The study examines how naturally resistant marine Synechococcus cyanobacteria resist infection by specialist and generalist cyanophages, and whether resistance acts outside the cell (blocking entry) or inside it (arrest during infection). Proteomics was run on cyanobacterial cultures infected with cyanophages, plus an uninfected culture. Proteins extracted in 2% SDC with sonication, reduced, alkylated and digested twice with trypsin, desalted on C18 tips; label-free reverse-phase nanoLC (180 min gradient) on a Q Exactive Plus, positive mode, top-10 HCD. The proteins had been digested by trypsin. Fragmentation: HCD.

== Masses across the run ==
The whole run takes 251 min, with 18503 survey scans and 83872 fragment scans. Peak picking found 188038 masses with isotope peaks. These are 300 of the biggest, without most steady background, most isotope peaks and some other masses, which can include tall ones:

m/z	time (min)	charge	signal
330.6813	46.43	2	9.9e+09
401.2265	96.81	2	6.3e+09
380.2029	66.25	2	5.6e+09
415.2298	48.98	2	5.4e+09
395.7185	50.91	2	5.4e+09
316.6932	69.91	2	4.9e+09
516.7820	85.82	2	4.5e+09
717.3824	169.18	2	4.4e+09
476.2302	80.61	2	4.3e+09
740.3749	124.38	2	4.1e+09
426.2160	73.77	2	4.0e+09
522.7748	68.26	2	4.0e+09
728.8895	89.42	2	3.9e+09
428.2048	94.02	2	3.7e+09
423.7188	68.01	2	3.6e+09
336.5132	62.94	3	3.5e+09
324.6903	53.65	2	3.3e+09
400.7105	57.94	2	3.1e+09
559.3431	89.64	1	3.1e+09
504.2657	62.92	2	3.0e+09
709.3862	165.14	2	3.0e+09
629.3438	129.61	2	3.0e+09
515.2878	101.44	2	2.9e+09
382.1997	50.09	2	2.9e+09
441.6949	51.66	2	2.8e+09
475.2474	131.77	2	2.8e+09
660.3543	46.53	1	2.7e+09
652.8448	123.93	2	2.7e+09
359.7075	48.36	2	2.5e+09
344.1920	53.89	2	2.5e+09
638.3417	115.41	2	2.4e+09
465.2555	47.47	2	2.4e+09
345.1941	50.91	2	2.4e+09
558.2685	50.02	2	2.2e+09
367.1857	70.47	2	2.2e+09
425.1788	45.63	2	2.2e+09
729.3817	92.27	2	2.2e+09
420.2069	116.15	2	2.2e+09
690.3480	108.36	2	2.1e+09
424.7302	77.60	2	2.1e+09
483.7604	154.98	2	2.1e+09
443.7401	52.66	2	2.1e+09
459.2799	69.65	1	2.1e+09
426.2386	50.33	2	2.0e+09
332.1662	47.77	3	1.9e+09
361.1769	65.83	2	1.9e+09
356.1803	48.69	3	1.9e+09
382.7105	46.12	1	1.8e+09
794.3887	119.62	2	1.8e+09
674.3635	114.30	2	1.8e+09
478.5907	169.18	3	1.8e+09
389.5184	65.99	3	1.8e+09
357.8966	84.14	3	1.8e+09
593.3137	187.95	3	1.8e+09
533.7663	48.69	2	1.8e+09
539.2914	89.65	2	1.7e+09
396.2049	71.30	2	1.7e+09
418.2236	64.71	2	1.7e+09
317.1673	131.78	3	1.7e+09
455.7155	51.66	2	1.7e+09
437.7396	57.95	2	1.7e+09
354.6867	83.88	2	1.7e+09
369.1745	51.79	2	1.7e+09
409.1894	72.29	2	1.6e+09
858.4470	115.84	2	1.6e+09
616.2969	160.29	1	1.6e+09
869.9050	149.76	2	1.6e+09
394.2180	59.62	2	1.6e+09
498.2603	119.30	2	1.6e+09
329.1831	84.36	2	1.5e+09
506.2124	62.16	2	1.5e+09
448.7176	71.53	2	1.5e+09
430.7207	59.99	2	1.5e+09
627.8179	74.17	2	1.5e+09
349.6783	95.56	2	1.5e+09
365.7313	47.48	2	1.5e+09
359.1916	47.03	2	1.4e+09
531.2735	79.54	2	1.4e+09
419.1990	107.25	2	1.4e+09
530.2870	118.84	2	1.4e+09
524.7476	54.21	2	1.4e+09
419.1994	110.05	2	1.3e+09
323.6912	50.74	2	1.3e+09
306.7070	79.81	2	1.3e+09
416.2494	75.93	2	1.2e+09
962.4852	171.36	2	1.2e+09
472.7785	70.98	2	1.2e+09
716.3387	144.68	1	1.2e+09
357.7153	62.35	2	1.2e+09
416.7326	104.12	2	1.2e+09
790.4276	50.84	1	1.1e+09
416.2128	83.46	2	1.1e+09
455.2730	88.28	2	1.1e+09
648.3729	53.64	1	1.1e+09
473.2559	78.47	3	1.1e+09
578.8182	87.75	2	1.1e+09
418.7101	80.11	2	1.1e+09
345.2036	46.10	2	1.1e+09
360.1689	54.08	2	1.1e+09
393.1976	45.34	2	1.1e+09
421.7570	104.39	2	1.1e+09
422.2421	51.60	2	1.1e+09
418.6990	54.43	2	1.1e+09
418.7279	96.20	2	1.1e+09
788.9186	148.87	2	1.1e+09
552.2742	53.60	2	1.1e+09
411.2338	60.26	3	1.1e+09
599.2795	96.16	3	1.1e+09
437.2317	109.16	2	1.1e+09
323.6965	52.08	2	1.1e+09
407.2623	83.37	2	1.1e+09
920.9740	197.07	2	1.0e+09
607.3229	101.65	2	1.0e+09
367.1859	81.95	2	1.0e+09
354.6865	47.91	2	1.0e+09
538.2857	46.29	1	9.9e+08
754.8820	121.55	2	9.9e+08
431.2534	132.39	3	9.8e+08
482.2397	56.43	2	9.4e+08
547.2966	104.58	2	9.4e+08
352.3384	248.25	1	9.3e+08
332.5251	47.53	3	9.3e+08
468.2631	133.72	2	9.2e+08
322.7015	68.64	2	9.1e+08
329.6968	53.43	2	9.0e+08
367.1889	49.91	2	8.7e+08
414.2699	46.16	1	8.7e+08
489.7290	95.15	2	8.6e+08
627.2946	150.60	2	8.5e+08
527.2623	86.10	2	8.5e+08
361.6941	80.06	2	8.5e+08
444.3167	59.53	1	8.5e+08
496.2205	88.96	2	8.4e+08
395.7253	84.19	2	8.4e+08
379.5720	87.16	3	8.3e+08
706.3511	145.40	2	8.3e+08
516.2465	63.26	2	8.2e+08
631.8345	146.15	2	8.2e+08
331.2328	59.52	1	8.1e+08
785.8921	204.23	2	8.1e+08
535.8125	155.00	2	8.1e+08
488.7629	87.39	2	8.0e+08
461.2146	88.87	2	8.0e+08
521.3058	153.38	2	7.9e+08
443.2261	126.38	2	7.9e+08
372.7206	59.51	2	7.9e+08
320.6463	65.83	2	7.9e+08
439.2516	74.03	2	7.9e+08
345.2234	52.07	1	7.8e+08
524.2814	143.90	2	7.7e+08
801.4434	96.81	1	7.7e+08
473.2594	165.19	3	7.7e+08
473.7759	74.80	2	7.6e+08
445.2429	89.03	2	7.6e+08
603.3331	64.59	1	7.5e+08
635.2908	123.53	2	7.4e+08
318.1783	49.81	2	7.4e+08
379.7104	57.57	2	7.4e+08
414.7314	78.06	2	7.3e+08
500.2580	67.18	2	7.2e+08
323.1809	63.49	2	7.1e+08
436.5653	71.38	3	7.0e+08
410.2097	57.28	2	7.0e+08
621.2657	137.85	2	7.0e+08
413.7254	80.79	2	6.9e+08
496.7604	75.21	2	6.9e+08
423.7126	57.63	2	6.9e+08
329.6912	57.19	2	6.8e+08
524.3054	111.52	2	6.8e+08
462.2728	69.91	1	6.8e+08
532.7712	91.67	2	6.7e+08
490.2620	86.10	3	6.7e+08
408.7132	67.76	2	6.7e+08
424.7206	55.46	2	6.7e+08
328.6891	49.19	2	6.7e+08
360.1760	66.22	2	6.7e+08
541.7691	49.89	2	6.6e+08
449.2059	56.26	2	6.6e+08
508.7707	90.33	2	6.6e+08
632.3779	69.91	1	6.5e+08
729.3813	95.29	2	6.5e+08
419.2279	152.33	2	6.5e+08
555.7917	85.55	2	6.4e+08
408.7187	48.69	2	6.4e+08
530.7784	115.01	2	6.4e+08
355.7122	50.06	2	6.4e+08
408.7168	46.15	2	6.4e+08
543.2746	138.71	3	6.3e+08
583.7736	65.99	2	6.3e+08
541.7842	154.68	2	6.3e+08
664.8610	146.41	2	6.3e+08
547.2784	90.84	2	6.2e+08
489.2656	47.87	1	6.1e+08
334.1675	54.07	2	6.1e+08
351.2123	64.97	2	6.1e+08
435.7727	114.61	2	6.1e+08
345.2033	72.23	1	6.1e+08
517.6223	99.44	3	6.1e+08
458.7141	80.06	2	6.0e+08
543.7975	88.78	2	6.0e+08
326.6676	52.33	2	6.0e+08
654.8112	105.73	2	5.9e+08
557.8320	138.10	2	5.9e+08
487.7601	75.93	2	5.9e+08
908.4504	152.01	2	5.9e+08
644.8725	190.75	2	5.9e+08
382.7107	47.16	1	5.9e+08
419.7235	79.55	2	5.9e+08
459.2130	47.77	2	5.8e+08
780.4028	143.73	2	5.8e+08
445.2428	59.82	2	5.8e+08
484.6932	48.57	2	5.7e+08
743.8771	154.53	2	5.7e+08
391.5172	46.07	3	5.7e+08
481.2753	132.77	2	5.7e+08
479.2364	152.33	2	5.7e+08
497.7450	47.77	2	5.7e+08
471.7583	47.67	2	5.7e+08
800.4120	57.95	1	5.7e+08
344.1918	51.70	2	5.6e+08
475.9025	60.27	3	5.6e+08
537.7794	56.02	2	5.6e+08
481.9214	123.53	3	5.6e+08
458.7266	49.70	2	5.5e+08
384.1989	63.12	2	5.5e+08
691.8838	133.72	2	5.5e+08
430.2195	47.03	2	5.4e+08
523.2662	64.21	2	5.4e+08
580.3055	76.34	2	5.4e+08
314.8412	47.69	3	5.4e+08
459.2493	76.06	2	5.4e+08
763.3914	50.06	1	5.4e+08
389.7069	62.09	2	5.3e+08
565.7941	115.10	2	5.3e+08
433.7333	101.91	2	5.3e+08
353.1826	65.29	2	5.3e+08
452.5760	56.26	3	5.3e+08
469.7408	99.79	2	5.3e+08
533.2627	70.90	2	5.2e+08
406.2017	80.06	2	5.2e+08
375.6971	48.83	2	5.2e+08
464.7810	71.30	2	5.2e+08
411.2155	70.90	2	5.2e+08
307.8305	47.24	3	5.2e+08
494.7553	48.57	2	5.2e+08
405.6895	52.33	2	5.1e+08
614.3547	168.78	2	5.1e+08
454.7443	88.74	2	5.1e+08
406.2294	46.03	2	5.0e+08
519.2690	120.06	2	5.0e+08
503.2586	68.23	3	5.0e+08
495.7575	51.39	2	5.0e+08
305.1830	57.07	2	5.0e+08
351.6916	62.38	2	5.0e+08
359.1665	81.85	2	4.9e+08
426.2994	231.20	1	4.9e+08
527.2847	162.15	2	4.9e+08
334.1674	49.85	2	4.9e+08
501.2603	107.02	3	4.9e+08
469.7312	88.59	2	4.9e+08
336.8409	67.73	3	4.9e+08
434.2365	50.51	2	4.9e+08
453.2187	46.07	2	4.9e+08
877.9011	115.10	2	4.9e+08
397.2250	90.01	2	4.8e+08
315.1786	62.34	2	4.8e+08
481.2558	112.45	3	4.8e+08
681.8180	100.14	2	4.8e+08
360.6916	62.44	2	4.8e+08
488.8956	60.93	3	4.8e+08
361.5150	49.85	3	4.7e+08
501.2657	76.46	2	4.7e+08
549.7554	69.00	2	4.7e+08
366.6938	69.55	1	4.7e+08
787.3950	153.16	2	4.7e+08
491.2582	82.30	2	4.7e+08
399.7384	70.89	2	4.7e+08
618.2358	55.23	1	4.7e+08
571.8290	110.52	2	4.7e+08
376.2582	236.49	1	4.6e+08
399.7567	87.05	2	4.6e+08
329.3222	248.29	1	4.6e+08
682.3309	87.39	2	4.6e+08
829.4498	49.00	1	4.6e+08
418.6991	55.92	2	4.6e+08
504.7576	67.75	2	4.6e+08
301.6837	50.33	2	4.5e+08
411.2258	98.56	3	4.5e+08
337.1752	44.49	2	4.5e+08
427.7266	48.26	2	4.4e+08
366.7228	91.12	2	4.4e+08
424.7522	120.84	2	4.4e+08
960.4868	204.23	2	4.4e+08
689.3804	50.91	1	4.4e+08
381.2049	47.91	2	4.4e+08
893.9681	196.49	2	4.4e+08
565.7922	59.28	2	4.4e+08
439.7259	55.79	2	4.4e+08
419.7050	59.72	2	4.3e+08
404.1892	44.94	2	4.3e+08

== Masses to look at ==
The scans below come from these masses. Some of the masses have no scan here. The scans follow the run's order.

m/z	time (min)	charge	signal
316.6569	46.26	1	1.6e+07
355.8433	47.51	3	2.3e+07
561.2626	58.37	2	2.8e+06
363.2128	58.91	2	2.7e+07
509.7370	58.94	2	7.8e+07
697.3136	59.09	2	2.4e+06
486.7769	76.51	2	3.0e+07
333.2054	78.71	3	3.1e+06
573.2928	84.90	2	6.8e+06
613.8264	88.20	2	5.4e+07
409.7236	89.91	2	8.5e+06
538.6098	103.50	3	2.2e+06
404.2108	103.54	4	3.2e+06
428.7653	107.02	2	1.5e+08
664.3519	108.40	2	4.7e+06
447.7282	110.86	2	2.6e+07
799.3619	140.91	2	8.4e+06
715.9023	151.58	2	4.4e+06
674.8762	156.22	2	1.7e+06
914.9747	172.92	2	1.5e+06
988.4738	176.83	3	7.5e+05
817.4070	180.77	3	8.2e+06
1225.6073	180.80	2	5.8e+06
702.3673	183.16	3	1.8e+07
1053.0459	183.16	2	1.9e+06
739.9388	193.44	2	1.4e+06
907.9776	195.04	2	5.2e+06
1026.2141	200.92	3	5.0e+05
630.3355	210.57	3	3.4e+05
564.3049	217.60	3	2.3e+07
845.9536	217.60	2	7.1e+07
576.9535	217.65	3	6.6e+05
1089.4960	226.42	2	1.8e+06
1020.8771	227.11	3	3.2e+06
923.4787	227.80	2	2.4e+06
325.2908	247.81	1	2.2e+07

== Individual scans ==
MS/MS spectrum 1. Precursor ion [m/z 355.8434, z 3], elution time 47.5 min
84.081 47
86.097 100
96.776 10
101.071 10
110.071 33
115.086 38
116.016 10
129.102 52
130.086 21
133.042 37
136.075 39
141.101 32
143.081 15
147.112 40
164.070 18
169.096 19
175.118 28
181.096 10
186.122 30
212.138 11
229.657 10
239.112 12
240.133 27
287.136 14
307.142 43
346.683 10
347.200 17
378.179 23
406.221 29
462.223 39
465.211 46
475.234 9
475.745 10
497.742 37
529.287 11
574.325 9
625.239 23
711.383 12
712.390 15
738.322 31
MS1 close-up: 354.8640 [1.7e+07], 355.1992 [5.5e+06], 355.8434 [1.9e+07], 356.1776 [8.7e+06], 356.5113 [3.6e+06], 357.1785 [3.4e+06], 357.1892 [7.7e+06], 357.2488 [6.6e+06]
Leading candidate: AAK(cam)LC(cam)SAC(cam)K
Probability correct: 90%
Fragment ions: 147.112 -> y1 +K; 307.142 -> y2 +C(cam); 378.179 -> y3 +A; 465.211 -> y4 +S; 625.239 -> y5 +C(cam); 738.322 -> y6 +L; 462.223 -> y7++ +K(cam); 497.742 -> y8++ +A; 143.081 -> b2 +AA; 129.102 -> y1-H2O; 130.086 -> y1-NH3; 212.138 -> b4-H2O++; 115.086 -> a2; 84.081 -> immonium K-NH3; 86.097 -> immonium L/I; 133.042 -> immonium C(cam)

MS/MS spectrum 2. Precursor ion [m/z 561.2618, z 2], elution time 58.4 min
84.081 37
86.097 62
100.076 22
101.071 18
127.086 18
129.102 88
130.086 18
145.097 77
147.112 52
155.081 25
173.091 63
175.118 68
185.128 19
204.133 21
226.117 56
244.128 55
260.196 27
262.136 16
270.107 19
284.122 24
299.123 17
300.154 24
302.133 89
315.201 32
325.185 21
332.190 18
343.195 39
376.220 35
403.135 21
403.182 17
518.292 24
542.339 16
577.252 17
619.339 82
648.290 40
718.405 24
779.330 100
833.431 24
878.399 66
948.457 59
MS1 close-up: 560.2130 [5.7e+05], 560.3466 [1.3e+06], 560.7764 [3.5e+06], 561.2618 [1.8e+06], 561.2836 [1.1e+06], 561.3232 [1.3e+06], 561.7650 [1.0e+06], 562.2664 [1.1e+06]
Leading candidate: DKVMAEASDR
Probability correct: 90%
Fragment ions: 175.118 -> y1 +R; 577.252 -> y5; 648.290 -> y6 +A; 779.330 -> y7 +M; 878.399 -> y8 +V; 244.128 -> b2 +DK; 343.195 -> b3 +V; 226.117 -> b2-H2O; 325.185 -> b3-H2O; 315.201 -> a3; 84.081 -> immonium K-NH3

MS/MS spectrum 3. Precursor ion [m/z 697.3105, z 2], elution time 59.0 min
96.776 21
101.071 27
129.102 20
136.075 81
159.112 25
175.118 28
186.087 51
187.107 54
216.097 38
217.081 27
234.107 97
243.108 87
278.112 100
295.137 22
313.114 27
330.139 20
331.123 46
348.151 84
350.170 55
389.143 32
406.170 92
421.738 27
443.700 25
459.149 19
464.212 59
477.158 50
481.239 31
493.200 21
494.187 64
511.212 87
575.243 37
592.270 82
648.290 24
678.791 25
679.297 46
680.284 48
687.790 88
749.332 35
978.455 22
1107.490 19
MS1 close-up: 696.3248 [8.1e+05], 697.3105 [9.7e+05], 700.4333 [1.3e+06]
Leading candidate: EFTEHTAC(cam)GGQR with an M+1 precursor
Probability correct: 70%
Competing matches: none of these (prob. 30%)
Fragment ions: 175.118 -> y1 +R; 648.290 -> y6; 749.332 -> y7 +T; 443.700 -> y8++ +H; 350.170 -> a3; 687.790 -> prec-H2O++; 101.071 -> immonium Q

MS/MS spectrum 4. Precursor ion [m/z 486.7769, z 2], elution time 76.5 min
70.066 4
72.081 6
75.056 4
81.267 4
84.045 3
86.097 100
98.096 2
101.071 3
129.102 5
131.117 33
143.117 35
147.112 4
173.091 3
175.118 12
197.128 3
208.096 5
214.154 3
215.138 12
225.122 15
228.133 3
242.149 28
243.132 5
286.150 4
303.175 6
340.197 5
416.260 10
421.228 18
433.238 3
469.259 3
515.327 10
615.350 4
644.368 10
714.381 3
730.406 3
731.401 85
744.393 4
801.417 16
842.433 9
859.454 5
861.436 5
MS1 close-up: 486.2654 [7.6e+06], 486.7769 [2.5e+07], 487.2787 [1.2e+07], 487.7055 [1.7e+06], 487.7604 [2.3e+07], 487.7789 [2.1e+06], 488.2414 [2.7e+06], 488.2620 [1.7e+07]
Leading candidate: LQSEVIQR
Probability correct: 99%
Fragment ions: 175.118 -> y1 +R; 303.175 -> y2 +Q; 416.260 -> y3 +I; 515.327 -> y4 +V; 644.368 -> y5 +E; 731.401 -> y6 +S; 859.454 -> y7 +Q; 242.149 -> b2 +LQ; 286.150 -> y2-NH3; 714.381 -> y6-NH3; 842.433 -> y7-NH3; 421.228 -> y7-H2O++; 225.122 -> b2-NH3; 214.154 -> a2; 72.081 -> immonium V; 84.045 -> immonium E-H2O; 86.097 -> immonium L/I; 101.071 -> immonium Q

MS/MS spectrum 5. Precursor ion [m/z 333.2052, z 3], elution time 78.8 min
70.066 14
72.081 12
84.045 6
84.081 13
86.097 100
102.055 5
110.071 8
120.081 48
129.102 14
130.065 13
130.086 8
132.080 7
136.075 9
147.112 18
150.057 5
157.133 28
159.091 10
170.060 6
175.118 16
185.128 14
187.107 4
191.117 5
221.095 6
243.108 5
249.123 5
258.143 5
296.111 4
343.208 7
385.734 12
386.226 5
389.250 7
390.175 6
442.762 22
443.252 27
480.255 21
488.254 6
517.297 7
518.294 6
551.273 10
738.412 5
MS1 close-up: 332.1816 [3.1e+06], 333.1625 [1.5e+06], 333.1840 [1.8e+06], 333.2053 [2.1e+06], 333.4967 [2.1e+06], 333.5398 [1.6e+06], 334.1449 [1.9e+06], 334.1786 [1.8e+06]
Leading candidate: KAIPAAE(cam)IK
Probability correct: 30%
Competing matches: K(cam)AIPAAEIK (prob. 5%); none of these (prob. 65%)
Fragment ions, assuming the first: 147.112 -> y1 +K; 517.297 -> y4 +AE(cam)I; 738.412 -> b7; 129.102 -> y1-H2O; 130.086 -> y1-NH3; 70.066 -> immonium P; 84.081 -> immonium K-NH3; 86.097 -> immonium L/I

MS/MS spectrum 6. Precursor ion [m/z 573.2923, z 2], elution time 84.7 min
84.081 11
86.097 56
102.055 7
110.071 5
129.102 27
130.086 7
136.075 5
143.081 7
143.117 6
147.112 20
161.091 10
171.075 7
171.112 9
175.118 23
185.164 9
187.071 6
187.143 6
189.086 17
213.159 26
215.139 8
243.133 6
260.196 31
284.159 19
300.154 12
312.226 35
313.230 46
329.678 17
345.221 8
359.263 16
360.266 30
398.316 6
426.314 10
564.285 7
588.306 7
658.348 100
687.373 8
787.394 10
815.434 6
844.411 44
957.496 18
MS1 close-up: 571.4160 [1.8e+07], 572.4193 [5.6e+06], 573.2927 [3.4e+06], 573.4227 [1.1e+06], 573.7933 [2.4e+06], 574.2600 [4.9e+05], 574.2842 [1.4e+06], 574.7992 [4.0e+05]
Leading candidate: STLGEPGVTER
Probability correct: 99%
Fragment ions: 175.118 -> y1 +R; 658.348 -> y6; 329.678 -> y6++; 787.394 -> y7 +E; 844.411 -> y8 +G; 957.496 -> y9 +L; 189.086 -> b2 +ST; 171.075 -> b2-H2O; 284.159 -> b3-H2O; 161.091 -> a2; 564.285 -> prec-H2O++; 143.117 -> LG-CO internal; 171.112 -> LG internal; 187.071 -> GE internal; 187.143 -> TL-CO internal; 215.139 -> TL internal; 300.154 -> LGE internal; 86.097 -> immonium L/I; 102.055 -> immonium E

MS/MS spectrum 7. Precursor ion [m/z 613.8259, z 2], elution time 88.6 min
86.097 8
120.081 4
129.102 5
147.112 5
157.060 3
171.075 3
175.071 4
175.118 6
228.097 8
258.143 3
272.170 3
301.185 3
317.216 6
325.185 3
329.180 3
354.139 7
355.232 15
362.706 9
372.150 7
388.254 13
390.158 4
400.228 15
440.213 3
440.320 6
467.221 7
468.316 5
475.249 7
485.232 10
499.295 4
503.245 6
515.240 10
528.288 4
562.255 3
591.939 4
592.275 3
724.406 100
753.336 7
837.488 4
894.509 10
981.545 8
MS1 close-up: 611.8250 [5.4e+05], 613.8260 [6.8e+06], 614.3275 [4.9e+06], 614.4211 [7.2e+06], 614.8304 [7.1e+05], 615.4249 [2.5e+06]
Leading candidate: SSASGLPVQPQR
Probability correct: 99%
Fragment ions: 175.118 -> y1 +R; 400.228 -> y3 +PQ; 528.288 -> y4 +Q; 724.406 -> y6 +PV; 362.706 -> y6++; 837.488 -> y7 +L; 894.509 -> y8 +G; 981.545 -> y9 +S; 175.071 -> b2 +SS; 390.158 -> b5 +ASG; 503.245 -> b6 +L; 157.060 -> b2-H2O; 228.097 -> b3-H2O; 372.150 -> b5-H2O; 485.232 -> b6-H2O; 475.249 -> a6; 258.143 -> SGL internal; 325.185 -> PVQ internal; 329.180 -> ASGL internal; 86.097 -> immonium L/I

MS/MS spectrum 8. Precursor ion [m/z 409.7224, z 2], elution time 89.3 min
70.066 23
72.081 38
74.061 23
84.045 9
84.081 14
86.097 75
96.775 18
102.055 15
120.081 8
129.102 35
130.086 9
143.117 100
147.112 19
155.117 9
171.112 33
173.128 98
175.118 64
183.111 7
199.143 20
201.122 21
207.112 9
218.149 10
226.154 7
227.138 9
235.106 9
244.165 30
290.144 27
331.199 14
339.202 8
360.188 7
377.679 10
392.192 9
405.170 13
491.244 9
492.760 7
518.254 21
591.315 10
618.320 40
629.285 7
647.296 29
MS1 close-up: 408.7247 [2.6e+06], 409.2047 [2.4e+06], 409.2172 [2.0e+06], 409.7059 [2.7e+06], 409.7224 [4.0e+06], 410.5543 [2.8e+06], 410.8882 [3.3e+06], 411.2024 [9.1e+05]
Leading candidate: TVTWSPK
Probability correct: 95%
Fragment ions: 147.112 -> y1 +K; 244.165 -> y2 +P; 331.199 -> y3 +S; 618.320 -> y5 +TW; 201.122 -> b2 +TV; 129.102 -> y1-H2O; 130.086 -> y1-NH3; 226.154 -> y2-H2O; 227.138 -> y2-NH3; 183.111 -> b2-H2O; 74.061 -> a1; 173.128 -> a2; 70.066 -> immonium P; 72.081 -> immonium V; 84.081 -> immonium K-NH3

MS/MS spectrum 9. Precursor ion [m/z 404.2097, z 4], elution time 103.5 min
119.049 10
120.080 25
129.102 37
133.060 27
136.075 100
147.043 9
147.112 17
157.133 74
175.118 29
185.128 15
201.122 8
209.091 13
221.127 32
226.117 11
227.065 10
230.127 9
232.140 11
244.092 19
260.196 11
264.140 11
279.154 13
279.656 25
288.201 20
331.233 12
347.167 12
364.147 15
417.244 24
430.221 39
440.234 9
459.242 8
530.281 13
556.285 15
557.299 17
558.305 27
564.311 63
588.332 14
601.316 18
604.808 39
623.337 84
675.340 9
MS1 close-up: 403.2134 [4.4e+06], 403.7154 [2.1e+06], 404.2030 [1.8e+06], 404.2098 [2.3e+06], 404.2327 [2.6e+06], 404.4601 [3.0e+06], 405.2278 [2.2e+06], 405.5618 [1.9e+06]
Leading candidate: YNKPPQDGLAAHFR
Probability correct: 90%
Fragment ions: 175.118 -> y1 +R; 459.242 -> y3 +HF; 230.127 -> y3++; 530.281 -> y4 +A; 601.316 -> y5 +A; 556.285 -> y10++; 604.808 -> y11++ +P; 120.080 -> immonium F; 136.075 -> immonium Y

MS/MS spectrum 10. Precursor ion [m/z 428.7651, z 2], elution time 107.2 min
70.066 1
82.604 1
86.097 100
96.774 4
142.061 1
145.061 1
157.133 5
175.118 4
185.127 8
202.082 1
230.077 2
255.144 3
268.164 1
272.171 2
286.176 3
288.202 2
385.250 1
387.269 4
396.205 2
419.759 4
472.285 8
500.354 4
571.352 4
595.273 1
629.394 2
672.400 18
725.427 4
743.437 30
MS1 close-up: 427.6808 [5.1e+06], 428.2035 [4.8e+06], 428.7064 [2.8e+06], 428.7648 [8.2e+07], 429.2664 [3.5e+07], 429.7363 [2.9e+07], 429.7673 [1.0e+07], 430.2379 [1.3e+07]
Leading candidate: IAGLDVLR
Probability correct: 80%
Competing matches: none of these (prob. 20%)
Fragment ions: 175.118 -> y1 +R; 288.202 -> y2 +L; 387.269 -> y3 +V; 672.400 -> y6 +GLD; 743.437 -> y7 +A; 185.127 -> b2 +IA; 725.427 -> y7-H2O; 157.133 -> a2; 419.759 -> prec-H2O++; 86.097 -> immonium L/I

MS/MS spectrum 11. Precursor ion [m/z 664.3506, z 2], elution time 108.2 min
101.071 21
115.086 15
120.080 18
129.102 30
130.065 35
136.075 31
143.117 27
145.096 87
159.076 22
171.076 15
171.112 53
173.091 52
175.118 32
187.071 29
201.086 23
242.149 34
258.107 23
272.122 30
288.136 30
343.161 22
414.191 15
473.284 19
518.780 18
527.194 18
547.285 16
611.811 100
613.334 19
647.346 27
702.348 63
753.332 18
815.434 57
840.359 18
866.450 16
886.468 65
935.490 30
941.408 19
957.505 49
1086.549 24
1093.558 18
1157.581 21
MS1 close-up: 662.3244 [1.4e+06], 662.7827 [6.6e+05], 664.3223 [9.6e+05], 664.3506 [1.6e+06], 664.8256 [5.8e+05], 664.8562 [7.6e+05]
Leading candidate: VAAEAAINDGQLR
Probability correct: 99%
Fragment ions: 175.118 -> y1 +R; 473.284 -> y4 +GQL; 702.348 -> y6 +ND; 815.434 -> y7 +I; 886.468 -> y8 +A; 957.505 -> y9 +A; 1086.549 -> y10 +E; 1157.581 -> y11 +A; 171.112 -> b2 +VA; 242.149 -> b3 +A; 143.117 -> a2; 272.122 -> AAE internal; 343.161 -> IND internal; 101.071 -> immonium Q

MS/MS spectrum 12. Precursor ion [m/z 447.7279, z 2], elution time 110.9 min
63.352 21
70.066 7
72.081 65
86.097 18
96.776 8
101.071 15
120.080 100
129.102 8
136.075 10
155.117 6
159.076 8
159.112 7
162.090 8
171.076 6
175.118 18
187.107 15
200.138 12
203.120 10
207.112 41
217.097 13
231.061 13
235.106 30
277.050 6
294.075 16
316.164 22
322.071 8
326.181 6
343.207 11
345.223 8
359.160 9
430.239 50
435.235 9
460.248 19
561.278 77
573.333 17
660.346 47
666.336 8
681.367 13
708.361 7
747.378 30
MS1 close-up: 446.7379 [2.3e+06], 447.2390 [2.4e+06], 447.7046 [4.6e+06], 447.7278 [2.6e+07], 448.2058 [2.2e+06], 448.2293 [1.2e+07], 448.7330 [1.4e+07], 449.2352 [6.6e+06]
Leading candidate: FSVMSPAR
Probability correct: 99%
Fragment ions: 175.118 -> y1 +R; 343.207 -> y3 +PA; 430.239 -> y4 +S; 561.278 -> y5 +M; 660.346 -> y6 +V; 747.378 -> y7 +S; 235.106 -> b2 +FS; 326.181 -> y3-NH3; 217.097 -> b2-H2O; 316.164 -> b3-H2O; 207.112 -> a2; 159.112 -> SV-CO internal; 187.107 -> SV internal; 70.066 -> immonium P; 72.081 -> immonium V; 120.080 -> immonium F

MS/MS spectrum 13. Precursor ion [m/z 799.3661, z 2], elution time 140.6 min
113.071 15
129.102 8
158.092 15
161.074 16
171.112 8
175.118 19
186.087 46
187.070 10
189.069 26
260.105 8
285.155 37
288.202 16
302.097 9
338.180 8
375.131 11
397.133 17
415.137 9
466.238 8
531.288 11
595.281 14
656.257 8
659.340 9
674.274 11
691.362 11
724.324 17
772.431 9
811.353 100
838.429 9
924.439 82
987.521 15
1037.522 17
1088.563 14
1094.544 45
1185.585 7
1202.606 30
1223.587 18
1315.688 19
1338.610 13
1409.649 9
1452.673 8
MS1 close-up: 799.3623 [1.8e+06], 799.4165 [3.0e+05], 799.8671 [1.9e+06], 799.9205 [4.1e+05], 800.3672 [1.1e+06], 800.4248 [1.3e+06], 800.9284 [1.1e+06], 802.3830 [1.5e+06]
Leading candidate: GMADEGLISEEQYR
Probability correct: 90%
Fragment ions: 175.118 -> y1 +R; 338.180 -> y2 +Y; 466.238 -> y3 +Q; 595.281 -> y4 +E; 724.324 -> y5 +E; 811.353 -> y6 +S; 924.439 -> y7 +I; 1037.522 -> y8 +L; 1094.544 -> y9 +G; 1223.587 -> y10 +E; 1338.610 -> y11 +D; 1409.649 -> y12 +A; 189.069 -> b2 +GM; 260.105 -> b3 +A; 375.131 -> b4 +D; 674.274 -> b7 +EGL; 158.092 -> y1-NH3; 161.074 -> a2; 171.112 -> GL internal; 187.070 -> AD internal; 302.097 -> DEG internal

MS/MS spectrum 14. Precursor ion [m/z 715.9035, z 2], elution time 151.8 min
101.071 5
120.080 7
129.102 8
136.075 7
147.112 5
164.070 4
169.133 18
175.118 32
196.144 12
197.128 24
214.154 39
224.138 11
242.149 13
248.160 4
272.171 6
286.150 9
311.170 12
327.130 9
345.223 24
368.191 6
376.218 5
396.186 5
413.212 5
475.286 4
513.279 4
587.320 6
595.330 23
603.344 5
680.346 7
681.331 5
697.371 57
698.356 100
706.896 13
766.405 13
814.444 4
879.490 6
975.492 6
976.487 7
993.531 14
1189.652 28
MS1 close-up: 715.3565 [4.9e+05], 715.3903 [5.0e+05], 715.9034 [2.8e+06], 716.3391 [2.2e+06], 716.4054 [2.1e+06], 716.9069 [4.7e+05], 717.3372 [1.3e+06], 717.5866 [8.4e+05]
Leading candidate: QLPVNLYQVQTK
Probability correct: 99%
Fragment ions: 147.112 -> y1 +K; 248.160 -> y2 +T; 376.218 -> y3 +Q; 475.286 -> y4 +V; 603.344 -> y5 +Q; 766.405 -> y6 +Y; 879.490 -> y7 +L; 993.531 -> y8 +N; 1189.652 -> y10 +PV; 595.330 -> y10++; 242.149 -> b2 +QL; 129.102 -> y1-H2O; 224.138 -> b2-H2O; 101.071 -> a1; 214.154 -> a2; 706.896 -> prec-H2O++; 311.170 -> PVN internal; 587.320 -> PVNLY internal; 136.075 -> immonium Y

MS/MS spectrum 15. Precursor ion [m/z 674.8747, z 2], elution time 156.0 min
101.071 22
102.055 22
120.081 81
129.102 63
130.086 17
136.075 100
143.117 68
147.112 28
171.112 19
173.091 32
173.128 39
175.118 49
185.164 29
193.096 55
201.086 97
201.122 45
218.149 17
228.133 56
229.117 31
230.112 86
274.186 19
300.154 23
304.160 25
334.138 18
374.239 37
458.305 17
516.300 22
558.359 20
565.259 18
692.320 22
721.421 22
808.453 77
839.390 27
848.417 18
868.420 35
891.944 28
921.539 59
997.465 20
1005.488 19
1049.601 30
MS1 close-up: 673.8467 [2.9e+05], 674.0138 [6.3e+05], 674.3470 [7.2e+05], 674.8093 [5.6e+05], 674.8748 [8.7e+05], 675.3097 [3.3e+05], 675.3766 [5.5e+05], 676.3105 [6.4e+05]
Leading candidate: unidentified

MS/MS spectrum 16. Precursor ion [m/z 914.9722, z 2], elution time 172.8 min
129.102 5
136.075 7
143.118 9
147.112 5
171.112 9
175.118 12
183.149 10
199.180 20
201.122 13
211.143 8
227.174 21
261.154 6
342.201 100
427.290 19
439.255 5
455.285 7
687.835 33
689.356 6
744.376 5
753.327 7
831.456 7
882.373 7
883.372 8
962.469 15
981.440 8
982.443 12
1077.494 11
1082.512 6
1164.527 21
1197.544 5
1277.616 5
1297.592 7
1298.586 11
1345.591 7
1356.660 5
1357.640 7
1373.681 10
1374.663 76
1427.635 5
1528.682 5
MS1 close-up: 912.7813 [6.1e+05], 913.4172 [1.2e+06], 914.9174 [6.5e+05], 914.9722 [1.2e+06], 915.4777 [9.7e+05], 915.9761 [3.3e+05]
Leading candidate: LIDIPISN(deam)C(cam)INSNINK
Probability correct: 99%
Fragment ions: 147.112 -> y1 +K; 261.154 -> y2 +N; 689.356 -> y6; 962.469 -> y8 +C(cam)I; 1077.494 -> y9 +N(deam); 1164.527 -> y10 +S; 1277.616 -> y11 +I; 1374.663 -> y12 +P; 687.835 -> y12++; 744.376 -> y13++ +I; 227.174 -> b2 +LI; 342.201 -> b3 +D; 455.285 -> b4 +I; 129.102 -> y1-H2O; 1356.660 -> y12-H2O; 1357.640 -> y12-NH3; 199.180 -> a2; 427.290 -> a4; 183.149 -> IP-CO internal; 201.122 -> IS internal; 211.143 -> IP internal; 439.255 -> IDIP internal

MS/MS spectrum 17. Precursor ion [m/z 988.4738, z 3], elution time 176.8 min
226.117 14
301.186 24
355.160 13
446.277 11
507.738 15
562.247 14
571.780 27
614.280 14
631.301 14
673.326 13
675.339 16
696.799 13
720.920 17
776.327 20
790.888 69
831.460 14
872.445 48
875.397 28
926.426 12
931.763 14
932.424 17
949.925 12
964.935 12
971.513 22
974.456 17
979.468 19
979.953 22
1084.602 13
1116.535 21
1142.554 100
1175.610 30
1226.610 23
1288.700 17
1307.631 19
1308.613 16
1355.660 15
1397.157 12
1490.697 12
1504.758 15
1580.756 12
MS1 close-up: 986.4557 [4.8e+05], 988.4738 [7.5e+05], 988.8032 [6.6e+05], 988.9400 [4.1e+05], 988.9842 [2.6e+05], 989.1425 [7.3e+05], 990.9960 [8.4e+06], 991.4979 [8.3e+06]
Leading candidate: GIYP(ox)AVDPLDSTSTM(ox)LQPAVVGDEHYR
Probability correct: 30%
Competing matches: none of these (prob. 70%)
Fragment ions: 776.327 -> y6; 875.397 -> y7 +V; 974.456 -> y8 +V; 1142.554 -> y10 +PA; 571.780 -> y10++; 1116.535 -> y20++; 1397.157 -> y25++; 931.763 -> y25+++

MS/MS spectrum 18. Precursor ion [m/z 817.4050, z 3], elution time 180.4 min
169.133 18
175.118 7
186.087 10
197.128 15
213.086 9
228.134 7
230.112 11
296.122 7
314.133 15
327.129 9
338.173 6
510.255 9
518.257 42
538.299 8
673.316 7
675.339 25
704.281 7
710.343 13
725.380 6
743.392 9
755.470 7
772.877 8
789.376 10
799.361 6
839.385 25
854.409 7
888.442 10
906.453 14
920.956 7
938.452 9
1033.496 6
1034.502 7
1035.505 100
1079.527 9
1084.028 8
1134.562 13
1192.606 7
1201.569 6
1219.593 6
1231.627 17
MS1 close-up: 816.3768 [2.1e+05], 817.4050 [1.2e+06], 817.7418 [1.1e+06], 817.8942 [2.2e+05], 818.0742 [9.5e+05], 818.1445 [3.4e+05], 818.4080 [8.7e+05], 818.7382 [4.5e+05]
Leading candidate: TQTAIEVYPDTPVPVEGDYSLR
Probability correct: 99%
Fragment ions: 175.118 -> y1 +R; 538.299 -> y4 +YSL; 710.343 -> y6 +GD; 839.385 -> y7 +E; 938.452 -> y8 +V; 1035.505 -> y9 +P; 518.257 -> y9++; 1231.627 -> y11 +PV; 772.877 -> y14++ +PDT; 854.409 -> y15++ +Y; 230.112 -> b2 +TQ; 743.392 -> b7; 906.453 -> b8 +Y; 213.086 -> b2-NH3; 314.133 -> b3-NH3; 725.380 -> b7-H2O; 888.442 -> b8-H2O; 1201.569 -> b11-H2O; 169.133 -> PV-CO internal; 197.128 -> PV internal; 510.255 -> PDTPV internal

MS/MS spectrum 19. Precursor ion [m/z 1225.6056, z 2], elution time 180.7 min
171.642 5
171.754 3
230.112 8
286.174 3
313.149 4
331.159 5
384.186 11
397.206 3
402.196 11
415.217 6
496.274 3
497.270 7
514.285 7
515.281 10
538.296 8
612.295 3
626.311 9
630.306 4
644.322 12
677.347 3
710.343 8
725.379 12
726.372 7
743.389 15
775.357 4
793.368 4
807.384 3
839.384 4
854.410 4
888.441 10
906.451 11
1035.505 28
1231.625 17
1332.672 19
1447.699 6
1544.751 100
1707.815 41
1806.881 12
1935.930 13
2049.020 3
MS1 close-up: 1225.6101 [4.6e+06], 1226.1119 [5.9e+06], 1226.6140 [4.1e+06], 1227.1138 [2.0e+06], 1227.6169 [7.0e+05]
Same neutral mass as scan 18, at another charge and at about the same time. The peaks in common include scan 18's b7, b8, y4, y6, y7, y9, y11 and y15++.
Leading candidate: TQTAIEVYPDTPVPVEGDYSLR
Probability correct: 99%
Fragment ions: 538.296 -> y4; 710.343 -> y6 +GD; 839.384 -> y7 +E; 1035.505 -> y9 +PV; 1231.625 -> y11 +PV; 1332.672 -> y12 +T; 1447.699 -> y13 +D; 1544.751 -> y14 +P; 1707.815 -> y15 +Y; 854.410 -> y15++; 1806.881 -> y16 +V; 1935.930 -> y17 +E; 2049.020 -> y18 +I; 230.112 -> b2 +TQ; 331.159 -> b3 +T; 402.196 -> b4 +A; 515.281 -> b5 +I; 644.322 -> b6 +E; 743.389 -> b7 +V; 906.451 -> b8 +Y; 313.149 -> b3-H2O; 384.186 -> b4-H2O; 497.270 -> b5-H2O; 626.311 -> b6-H2O; 725.379 -> b7-H2O; 888.441 -> b8-H2O; 286.174 -> TAI internal; 415.217 -> TAIE internal

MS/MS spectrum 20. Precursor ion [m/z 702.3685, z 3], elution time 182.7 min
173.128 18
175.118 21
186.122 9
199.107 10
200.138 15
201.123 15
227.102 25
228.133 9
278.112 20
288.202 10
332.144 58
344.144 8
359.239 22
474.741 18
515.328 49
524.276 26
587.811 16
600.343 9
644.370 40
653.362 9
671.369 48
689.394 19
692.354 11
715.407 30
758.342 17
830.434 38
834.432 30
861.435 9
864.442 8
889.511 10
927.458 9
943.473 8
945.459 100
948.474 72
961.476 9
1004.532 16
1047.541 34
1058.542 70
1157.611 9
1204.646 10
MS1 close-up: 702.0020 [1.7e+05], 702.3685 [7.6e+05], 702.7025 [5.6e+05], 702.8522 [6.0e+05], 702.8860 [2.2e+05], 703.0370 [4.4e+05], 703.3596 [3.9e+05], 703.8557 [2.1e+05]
Leading candidate: (cam)-KEIATAYNVLDDAEGVALR
Probability correct: 50%
Competing matches: K(cam)EIATAYNVLDDAEGVALR (prob. 35%)
Fragment ions, assuming the first: 175.118 -> y1 +R; 288.202 -> y2 +L; 359.239 -> y3 +A; 515.328 -> y5 +GV; 644.370 -> y6 +E; 715.407 -> y7 +A; 830.434 -> y8 +D; 945.459 -> y9 +D; 1058.542 -> y10 +L; 1157.611 -> y11 +V; 186.122 -> b1 +(cam)-K; 671.369 -> b6; 834.432 -> b7 +Y; 948.474 -> b8 +N; 474.741 -> b8++; 1047.541 -> b9 +V; 524.276 -> b9++; 927.458 -> y9-H2O; 653.362 -> b6-H2O; 228.133 -> GVA internal; 278.112 -> YN internal; 344.144 -> LDD internal

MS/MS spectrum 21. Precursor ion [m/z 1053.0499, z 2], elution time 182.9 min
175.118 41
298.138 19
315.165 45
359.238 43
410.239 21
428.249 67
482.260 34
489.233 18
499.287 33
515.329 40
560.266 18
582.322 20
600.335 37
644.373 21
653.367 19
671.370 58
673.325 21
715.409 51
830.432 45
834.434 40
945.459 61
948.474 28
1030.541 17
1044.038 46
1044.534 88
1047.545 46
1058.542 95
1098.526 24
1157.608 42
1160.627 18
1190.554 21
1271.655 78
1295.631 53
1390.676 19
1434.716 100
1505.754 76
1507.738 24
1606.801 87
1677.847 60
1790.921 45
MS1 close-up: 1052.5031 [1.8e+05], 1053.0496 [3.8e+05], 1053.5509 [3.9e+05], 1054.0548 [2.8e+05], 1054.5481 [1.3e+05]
Leading candidate: (cam)-KEIATAYNVLDDAEGVALR
Probability correct: 75%
Competing matches: none of these (prob. 25%)
Fragment ions: 175.118 -> y1 +R; 359.238 -> y3 +AL; 515.329 -> y5 +GV; 644.373 -> y6 +E; 715.409 -> y7 +A; 830.432 -> y8 +D; 945.459 -> y9 +D; 1058.542 -> y10 +L; 1157.608 -> y11 +V; 1271.655 -> y12 +N; 1434.716 -> y13 +Y; 1505.754 -> y14 +A; 1606.801 -> y15 +T; 1677.847 -> y16 +A; 1790.921 -> y17 +I; 315.165 -> b2 +(cam)-KE; 428.249 -> b3 +I; 499.287 -> b4 +A; 600.335 -> b5 +T; 671.370 -> b6 +A; 834.434 -> b7 +Y; 948.474 -> b8 +N; 1047.545 -> b9 +V; 1160.627 -> b10 +L; 1390.676 -> b12 +DD; 298.138 -> b2-NH3; 410.239 -> b3-H2O; 482.260 -> b4-NH3; 582.322 -> b5-H2O; 1044.038 -> prec-H2O++; 1044.534 -> prec-NH3++

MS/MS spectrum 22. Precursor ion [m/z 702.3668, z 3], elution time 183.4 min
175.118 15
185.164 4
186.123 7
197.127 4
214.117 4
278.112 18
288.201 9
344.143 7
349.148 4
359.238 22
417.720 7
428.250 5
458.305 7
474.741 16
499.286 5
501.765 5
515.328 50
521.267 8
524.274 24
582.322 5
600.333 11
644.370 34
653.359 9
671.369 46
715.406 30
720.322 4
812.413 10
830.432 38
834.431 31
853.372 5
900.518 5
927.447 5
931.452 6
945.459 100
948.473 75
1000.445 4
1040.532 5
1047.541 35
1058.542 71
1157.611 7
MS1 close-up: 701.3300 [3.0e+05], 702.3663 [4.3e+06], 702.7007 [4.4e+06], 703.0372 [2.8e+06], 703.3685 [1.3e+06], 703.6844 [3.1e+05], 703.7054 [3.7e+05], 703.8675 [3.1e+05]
Leading candidate: (cam)-KEIATAYNVLDDAEGVALR
Probability correct: 75%
Competing matches: K(cam)EIATAYNVLDDAEGVALR (prob. 15%)
Fragment ions, assuming the first: 175.118 -> y1 +R; 288.201 -> y2 +L; 359.238 -> y3 +A; 458.305 -> y4 +V; 515.328 -> y5 +G; 644.370 -> y6 +E; 715.406 -> y7 +A; 830.432 -> y8 +D; 945.459 -> y9 +D; 1058.542 -> y10 +L; 1157.611 -> y11 +V; 186.123 -> b1 +(cam)-K; 428.250 -> b3 +EI; 499.286 -> b4 +A; 600.333 -> b5 +T; 671.369 -> b6 +A; 834.431 -> b7 +Y; 417.720 -> b7++; 948.473 -> b8 +N; 474.741 -> b8++; 1047.541 -> b9 +V; 524.274 -> b9++; 927.447 -> y9-H2O; 1040.532 -> y10-H2O; 582.322 -> b5-H2O; 653.359 -> b6-H2O; 931.452 -> b8-NH3; 214.117 -> NV internal; 278.112 -> YN internal; 344.143 -> LDD internal; 349.148 -> AYN internal

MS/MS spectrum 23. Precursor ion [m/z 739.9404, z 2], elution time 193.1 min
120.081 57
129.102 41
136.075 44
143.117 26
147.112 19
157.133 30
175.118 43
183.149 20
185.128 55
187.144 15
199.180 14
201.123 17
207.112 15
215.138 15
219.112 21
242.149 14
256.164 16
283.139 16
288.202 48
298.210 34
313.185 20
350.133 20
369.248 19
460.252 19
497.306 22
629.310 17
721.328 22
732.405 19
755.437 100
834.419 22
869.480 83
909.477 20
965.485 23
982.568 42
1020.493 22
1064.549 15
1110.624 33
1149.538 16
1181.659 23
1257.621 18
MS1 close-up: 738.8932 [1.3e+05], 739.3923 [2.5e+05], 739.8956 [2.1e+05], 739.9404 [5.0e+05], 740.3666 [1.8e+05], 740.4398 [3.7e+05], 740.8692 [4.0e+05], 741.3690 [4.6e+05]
Leading candidate: LALAQLNPVVGDLR
Probability correct: 99%
Fragment ions: 175.118 -> y1 +R; 288.202 -> y2 +L; 460.252 -> y4 +GD; 755.437 -> y7 +PVV; 869.480 -> y8 +N; 982.568 -> y9 +L; 1110.624 -> y10 +Q; 1181.659 -> y11 +A; 185.128 -> b2 +LA; 298.210 -> b3 +L; 369.248 -> b4 +A; 497.306 -> b5 +Q; 157.133 -> a2; 242.149 -> QL internal; 256.164 -> ALA internal; 313.185 -> LAQ internal

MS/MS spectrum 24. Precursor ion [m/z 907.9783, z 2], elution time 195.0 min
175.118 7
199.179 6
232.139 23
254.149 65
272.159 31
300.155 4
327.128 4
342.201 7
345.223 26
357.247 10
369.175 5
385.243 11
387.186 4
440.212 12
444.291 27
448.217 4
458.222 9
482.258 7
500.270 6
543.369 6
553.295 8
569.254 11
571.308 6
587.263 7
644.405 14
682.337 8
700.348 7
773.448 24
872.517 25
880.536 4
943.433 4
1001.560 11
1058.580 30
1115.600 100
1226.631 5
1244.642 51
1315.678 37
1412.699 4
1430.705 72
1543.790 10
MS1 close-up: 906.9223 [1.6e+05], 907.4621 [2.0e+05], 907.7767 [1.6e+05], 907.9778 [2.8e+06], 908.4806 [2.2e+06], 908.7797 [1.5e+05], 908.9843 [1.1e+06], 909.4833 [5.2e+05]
Leading candidate: GTLIDAEGGEVETVVLGR
Probability correct: 99%
Fragment ions: 175.118 -> y1 +R; 232.139 -> y2 +G; 345.223 -> y3 +L; 444.291 -> y4 +V; 644.405 -> y6 +TV; 773.448 -> y7 +E; 872.517 -> y8 +V; 1001.560 -> y9 +E; 1058.580 -> y10 +G; 1115.600 -> y11 +G; 1244.642 -> y12 +E; 1315.678 -> y13 +A; 1430.705 -> y14 +D; 1543.790 -> y15 +I; 272.159 -> b3 +GTL; 385.243 -> b4 +I; 500.270 -> b5 +D; 571.308 -> b6 +A; 700.348 -> b7 +E; 943.433 -> b10 +GGE; 1226.631 -> y12-H2O; 1412.699 -> y14-H2O; 254.149 -> b3-H2O; 482.258 -> b5-H2O; 553.295 -> b6-H2O; 682.337 -> b7-H2O; 357.247 -> a4; 300.155 -> IDA internal; 342.201 -> LID internal

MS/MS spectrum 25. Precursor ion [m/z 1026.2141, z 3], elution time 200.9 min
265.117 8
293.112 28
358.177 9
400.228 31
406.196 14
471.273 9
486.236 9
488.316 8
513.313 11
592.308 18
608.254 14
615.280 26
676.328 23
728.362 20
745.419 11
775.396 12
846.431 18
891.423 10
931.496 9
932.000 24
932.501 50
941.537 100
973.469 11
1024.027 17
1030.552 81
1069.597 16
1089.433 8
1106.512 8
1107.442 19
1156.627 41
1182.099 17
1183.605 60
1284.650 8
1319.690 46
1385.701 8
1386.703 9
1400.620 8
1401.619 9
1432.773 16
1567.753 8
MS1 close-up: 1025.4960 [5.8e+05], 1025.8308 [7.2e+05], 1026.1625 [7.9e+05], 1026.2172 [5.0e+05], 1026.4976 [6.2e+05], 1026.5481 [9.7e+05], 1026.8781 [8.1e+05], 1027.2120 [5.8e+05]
Leading candidate: IAAVGKDEFVPLM(ox)QEIYSQPVQESLIR
Probability correct: 90%
Fragment ions: 488.316 -> y4; 745.419 -> y6 +QE; 941.537 -> y8 +PV; 471.273 -> y8++; 1069.597 -> y9 +Q; 1156.627 -> y10 +S; 1319.690 -> y11 +Y; 1432.773 -> y12 +I; 1024.027 -> y17++; 1030.552 -> b10; 358.177 -> PLM(ox) internal; 406.196 -> EIY internal; 486.236 -> PLM(ox)Q internal; 615.280 -> PLM(ox)QE internal; 728.362 -> PLM(ox)QEI internal

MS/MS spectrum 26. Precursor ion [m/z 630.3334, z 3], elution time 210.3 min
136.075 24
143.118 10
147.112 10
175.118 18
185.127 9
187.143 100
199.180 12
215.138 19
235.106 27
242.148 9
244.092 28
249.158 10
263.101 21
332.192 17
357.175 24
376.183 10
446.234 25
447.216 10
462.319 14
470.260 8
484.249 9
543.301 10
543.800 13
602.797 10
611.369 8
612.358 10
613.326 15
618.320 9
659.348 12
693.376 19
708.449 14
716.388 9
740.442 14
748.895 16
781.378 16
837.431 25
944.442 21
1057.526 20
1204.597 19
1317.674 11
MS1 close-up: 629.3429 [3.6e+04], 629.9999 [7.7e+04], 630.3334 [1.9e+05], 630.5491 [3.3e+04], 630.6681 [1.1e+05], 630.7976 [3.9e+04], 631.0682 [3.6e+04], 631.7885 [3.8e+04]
Leading candidate: DFLQGTGEYAVHLALVR
Probability correct: 90%
Fragment ions: 175.118 -> y1 +R; 708.449 -> y6; 693.376 -> y13++; 263.101 -> b2 +DF; 376.183 -> b3 +L; 748.895 -> y14-NH3++; 235.106 -> a2; 136.075 -> immonium Y
Apparently also in the isolation window: TLDQLLFLYYNKNDK (3+), giving 147.112 -> y1; 215.138 -> b2; 618.320 -> y5; 781.378 -> y6; 944.442 -> y7; 1057.526 -> y8; 1204.597 -> y9; 1317.674 -> y10

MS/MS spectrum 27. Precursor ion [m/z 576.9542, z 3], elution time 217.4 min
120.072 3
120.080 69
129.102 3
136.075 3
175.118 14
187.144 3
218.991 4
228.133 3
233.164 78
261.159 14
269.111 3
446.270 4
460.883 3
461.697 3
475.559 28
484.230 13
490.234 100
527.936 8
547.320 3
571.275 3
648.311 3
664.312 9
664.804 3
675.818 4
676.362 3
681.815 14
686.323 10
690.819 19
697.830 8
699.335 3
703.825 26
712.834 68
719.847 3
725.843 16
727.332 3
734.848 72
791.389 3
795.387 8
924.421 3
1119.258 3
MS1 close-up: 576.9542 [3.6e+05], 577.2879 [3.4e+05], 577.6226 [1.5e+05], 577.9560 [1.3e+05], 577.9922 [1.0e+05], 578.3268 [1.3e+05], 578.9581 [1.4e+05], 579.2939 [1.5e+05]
Leading candidate: FLPGEVTSAIETSLAR + a calcium ion in place of two protons (+37.947 Da) (site open)
Probability correct: 40%
Competing matches: none of these (prob. 60%)
Fragment ions: 175.118 -> y1 +R; 446.270 -> y4 +SLA; 547.320 -> y5 +T; 676.362 -> y6 +E; 686.323 -> y13++; 734.848 -> y14++ +P; 490.234 -> y14+++; 791.389 -> y15++ +L; 261.159 -> b2 +FL; 725.843 -> y14-H2O++; 233.164 -> a2; 571.275 -> prec-NH3+++; 120.080 -> immonium F

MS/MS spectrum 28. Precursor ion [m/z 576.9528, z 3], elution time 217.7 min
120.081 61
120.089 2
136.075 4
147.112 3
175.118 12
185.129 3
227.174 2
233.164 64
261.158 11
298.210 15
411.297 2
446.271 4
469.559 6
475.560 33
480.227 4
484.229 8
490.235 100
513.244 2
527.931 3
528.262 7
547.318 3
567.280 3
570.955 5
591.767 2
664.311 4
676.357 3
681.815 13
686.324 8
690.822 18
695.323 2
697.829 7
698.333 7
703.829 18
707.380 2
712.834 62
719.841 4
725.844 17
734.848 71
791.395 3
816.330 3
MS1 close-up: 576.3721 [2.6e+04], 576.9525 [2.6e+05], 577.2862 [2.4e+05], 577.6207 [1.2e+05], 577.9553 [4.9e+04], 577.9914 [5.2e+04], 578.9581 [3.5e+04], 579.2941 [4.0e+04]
Leading candidate: FLPGEVTSAIETSLAR, carrying a calcium ion in place of two protons (+37.947 Da) at an undetermined site
Probability correct: 40%
Competing matches: none of these (prob. 60%)
Fragment ions: 175.118 -> y1 +R; 446.271 -> y4 +SLA; 547.318 -> y5 +T; 676.357 -> y6 +E; 686.324 -> y13++; 734.848 -> y14++ +P; 490.235 -> y14+++; 791.395 -> y15++ +L; 527.931 -> y15+++; 261.158 -> b2 +FL; 725.844 -> y14-H2O++; 233.164 -> a2; 570.955 -> prec-H2O+++; 185.129 -> AI internal; 120.081 -> immonium F

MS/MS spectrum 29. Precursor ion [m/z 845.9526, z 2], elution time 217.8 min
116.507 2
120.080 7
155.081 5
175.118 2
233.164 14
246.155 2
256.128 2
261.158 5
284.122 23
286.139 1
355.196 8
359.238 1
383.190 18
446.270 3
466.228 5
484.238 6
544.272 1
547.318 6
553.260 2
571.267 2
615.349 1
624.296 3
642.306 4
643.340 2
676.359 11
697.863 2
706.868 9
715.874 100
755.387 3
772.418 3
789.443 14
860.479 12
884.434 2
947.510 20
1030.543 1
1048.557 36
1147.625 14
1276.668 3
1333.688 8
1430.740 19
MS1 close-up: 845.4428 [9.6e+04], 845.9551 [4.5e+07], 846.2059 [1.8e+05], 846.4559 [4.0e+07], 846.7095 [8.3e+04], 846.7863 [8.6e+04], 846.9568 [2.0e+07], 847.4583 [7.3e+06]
Leading candidate: FLPGEVTSAIETSLAR
Probability correct: 99%
Fragment ions: 175.118 -> y1 +R; 246.155 -> y2 +A; 359.238 -> y3 +L; 446.270 -> y4 +S; 547.318 -> y5 +T; 676.359 -> y6 +E; 789.443 -> y7 +I; 860.479 -> y8 +A; 947.510 -> y9 +S; 1048.557 -> y10 +T; 1147.625 -> y11 +V; 1276.668 -> y12 +E; 1333.688 -> y13 +G; 1430.740 -> y14 +P; 715.874 -> y14++; 772.418 -> y15++ +L; 261.158 -> b2 +FL; 544.272 -> b5 +PGE; 643.340 -> b6 +V; 1030.543 -> y10-H2O; 706.868 -> y14-H2O++; 233.164 -> a2; 615.349 -> a6; 155.081 -> PG internal; 284.122 -> PGE internal; 286.139 -> GEV internal; 383.190 -> PGEV internal; 484.238 -> PGEVT internal; 571.267 -> PGEVTS internal; 120.080 -> immonium F

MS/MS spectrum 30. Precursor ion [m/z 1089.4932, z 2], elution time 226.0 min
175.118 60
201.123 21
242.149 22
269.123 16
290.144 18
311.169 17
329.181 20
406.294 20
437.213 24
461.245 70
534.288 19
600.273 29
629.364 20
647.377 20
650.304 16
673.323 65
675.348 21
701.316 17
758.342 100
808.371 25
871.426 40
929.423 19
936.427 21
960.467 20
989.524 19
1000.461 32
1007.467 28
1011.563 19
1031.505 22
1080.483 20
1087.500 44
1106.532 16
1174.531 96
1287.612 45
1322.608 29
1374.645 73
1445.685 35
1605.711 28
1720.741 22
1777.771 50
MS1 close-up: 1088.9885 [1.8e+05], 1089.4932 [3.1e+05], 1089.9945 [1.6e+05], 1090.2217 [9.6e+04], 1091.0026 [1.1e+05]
Leading candidate: no reliable match
Several fragments fit a peptide of similar m/z: AGISAGDC(cam)ASLSSEIGTYFDR (2+), giving 175.118 -> y1; 242.149 -> b3; 290.144 -> y2; 329.181 -> b4; 437.213 -> y3; 758.342 -> y6; 871.426 -> y7; 1087.500 -> y9; 1174.531 -> y10; 1374.645 -> y12; 1445.685 -> y13; 1605.711 -> y14; 1720.741 -> y15; 1777.771 -> y16

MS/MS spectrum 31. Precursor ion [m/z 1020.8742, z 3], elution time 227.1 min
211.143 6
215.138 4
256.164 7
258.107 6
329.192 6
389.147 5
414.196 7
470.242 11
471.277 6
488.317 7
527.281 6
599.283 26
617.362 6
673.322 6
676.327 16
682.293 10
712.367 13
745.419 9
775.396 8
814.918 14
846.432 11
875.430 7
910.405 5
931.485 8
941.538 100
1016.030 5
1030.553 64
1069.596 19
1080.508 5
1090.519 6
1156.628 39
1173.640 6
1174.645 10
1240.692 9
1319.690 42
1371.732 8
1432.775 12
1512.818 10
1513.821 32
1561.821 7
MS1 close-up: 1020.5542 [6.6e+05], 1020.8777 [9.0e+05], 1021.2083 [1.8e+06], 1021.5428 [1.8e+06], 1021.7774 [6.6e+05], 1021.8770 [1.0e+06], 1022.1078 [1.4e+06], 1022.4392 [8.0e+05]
Against scan 25, the neutral mass is about 16.02 Da lighter. Shared peaks include scan 25's y4, y6, y8, y8++, y9, y10, y11 and y12. Shifted by that mass, divided by the ion's charge: that scan's y17++ to 1016.030.
Leading candidate: IAAVGKDEFVPLMQEIYSQPVQESLIR
Probability correct: 99%
Fragment ions: 488.317 -> y4; 617.362 -> y5 +E; 745.419 -> y6 +Q; 941.538 -> y8 +PV; 471.277 -> y8++; 1069.596 -> y9 +Q; 1156.628 -> y10 +S; 1319.690 -> y11 +Y; 1432.775 -> y12 +I; 1561.821 -> y13 +E; 1016.030 -> y17++; 256.164 -> b3 +IAA; 931.485 -> b9; 1030.553 -> b10 +V; 1240.692 -> b12 +PL; 1371.732 -> b13 +M; 814.918 -> b15++ +QE; 211.143 -> PL internal; 258.107 -> QE internal; 389.147 -> MQE internal; 470.242 -> PLMQ internal; 599.283 -> PLMQE internal; 712.367 -> PLMQEI internal
Apparently also in the isolation window: AIAEAAPELPLMLYNIPGR (2+), giving 329.192 -> y3; 527.281 -> b6; 1173.640 -> y10; 1512.818 -> y13

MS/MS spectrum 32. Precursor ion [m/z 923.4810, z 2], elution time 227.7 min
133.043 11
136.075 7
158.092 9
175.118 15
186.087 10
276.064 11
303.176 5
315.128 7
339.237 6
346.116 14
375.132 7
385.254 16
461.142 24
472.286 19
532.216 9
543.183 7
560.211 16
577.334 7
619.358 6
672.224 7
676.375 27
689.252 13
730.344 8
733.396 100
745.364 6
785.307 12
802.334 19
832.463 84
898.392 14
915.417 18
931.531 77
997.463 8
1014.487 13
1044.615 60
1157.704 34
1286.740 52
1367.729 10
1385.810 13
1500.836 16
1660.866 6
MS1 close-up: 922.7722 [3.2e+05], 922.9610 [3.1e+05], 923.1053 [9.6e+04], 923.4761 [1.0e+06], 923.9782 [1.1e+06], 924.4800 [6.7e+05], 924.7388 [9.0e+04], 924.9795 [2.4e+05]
Leading candidate: NAC(cam)DVELLVVGGFSPLR
Probability correct: 99%
Fragment ions: 175.118 -> y1 +R; 385.254 -> y3 +PL; 472.286 -> y4 +S; 619.358 -> y5 +F; 676.375 -> y6 +G; 733.396 -> y7 +G; 832.463 -> y8 +V; 931.531 -> y9 +V; 1044.615 -> y10 +L; 1157.704 -> y11 +L; 1286.740 -> y12 +E; 1385.810 -> y13 +V; 1500.836 -> y14 +D; 1660.866 -> y15 +C(cam); 186.087 -> b2 +NA; 346.116 -> b3 +C(cam); 461.142 -> b4 +D; 560.211 -> b5 +V; 689.252 -> b6 +E; 802.334 -> b7 +L; 915.417 -> b8 +L; 1014.487 -> b9 +V; 543.183 -> b5-NH3; 672.224 -> b6-NH3; 785.307 -> b7-NH3; 898.392 -> b8-NH3; 997.463 -> b9-NH3; 158.092 -> a2; 532.216 -> a5; 276.064 -> C(cam)D internal; 375.132 -> C(cam)DV internal; 133.043 -> immonium C(cam)

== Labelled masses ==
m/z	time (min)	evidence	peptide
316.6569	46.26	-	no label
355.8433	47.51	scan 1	AAK(cam)LC(cam)SAC(cam)K
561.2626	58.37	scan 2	DKVMAEASDR
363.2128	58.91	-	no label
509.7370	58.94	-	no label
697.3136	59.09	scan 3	EFTEHTAC(cam)GGQR with an M+1 precursor (uncertain)
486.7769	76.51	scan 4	LQSEVIQR
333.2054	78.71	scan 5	KAIPAAE(cam)IK (only a guess)
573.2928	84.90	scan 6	STLGEPGVTER
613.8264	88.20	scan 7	SSASGLPVQPQR
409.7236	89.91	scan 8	TVTWSPK
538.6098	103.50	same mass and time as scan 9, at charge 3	YNKPPQDGLAAHFR
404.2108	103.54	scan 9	YNKPPQDGLAAHFR
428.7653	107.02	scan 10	IAGLDVLR (uncertain)
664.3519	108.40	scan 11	VAAEAAINDGQLR
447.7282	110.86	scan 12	FSVMSPAR
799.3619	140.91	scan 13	GMADEGLISEEQYR
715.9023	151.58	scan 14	QLPVNLYQVQTK
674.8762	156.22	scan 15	no label
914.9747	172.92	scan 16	LIDIPISN(deam)C(cam)INSNINK
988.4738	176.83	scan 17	GIYP(ox)AVDPLDSTSTM(ox)LQPAVVGDEHYR (only a guess)
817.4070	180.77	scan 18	TQTAIEVYPDTPVPVEGDYSLR
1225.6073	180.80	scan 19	TQTAIEVYPDTPVPVEGDYSLR
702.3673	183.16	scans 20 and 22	(cam)-KEIATAYNVLDDAEGVALR (site uncertain)
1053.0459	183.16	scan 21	(cam)-KEIATAYNVLDDAEGVALR (uncertain)
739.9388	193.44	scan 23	LALAQLNPVVGDLR
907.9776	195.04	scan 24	GTLIDAEGGEVETVVLGR
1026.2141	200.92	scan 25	IAAVGKDEFVPLM(ox)QEIYSQPVQESLIR
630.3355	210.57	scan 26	DFLQGTGEYAVHLALVR
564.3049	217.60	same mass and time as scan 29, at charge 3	FLPGEVTSAIETSLAR
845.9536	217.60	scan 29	FLPGEVTSAIETSLAR
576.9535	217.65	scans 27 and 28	FLPGEVTSAIETSLAR with a calcium ion in place of two protons (+37.947 Da) (unlocalised) (only a guess)
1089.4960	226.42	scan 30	no label
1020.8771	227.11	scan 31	IAAVGKDEFVPLMQEIYSQPVQESLIR
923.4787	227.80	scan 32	NAC(cam)DVELLVVGGFSPLR
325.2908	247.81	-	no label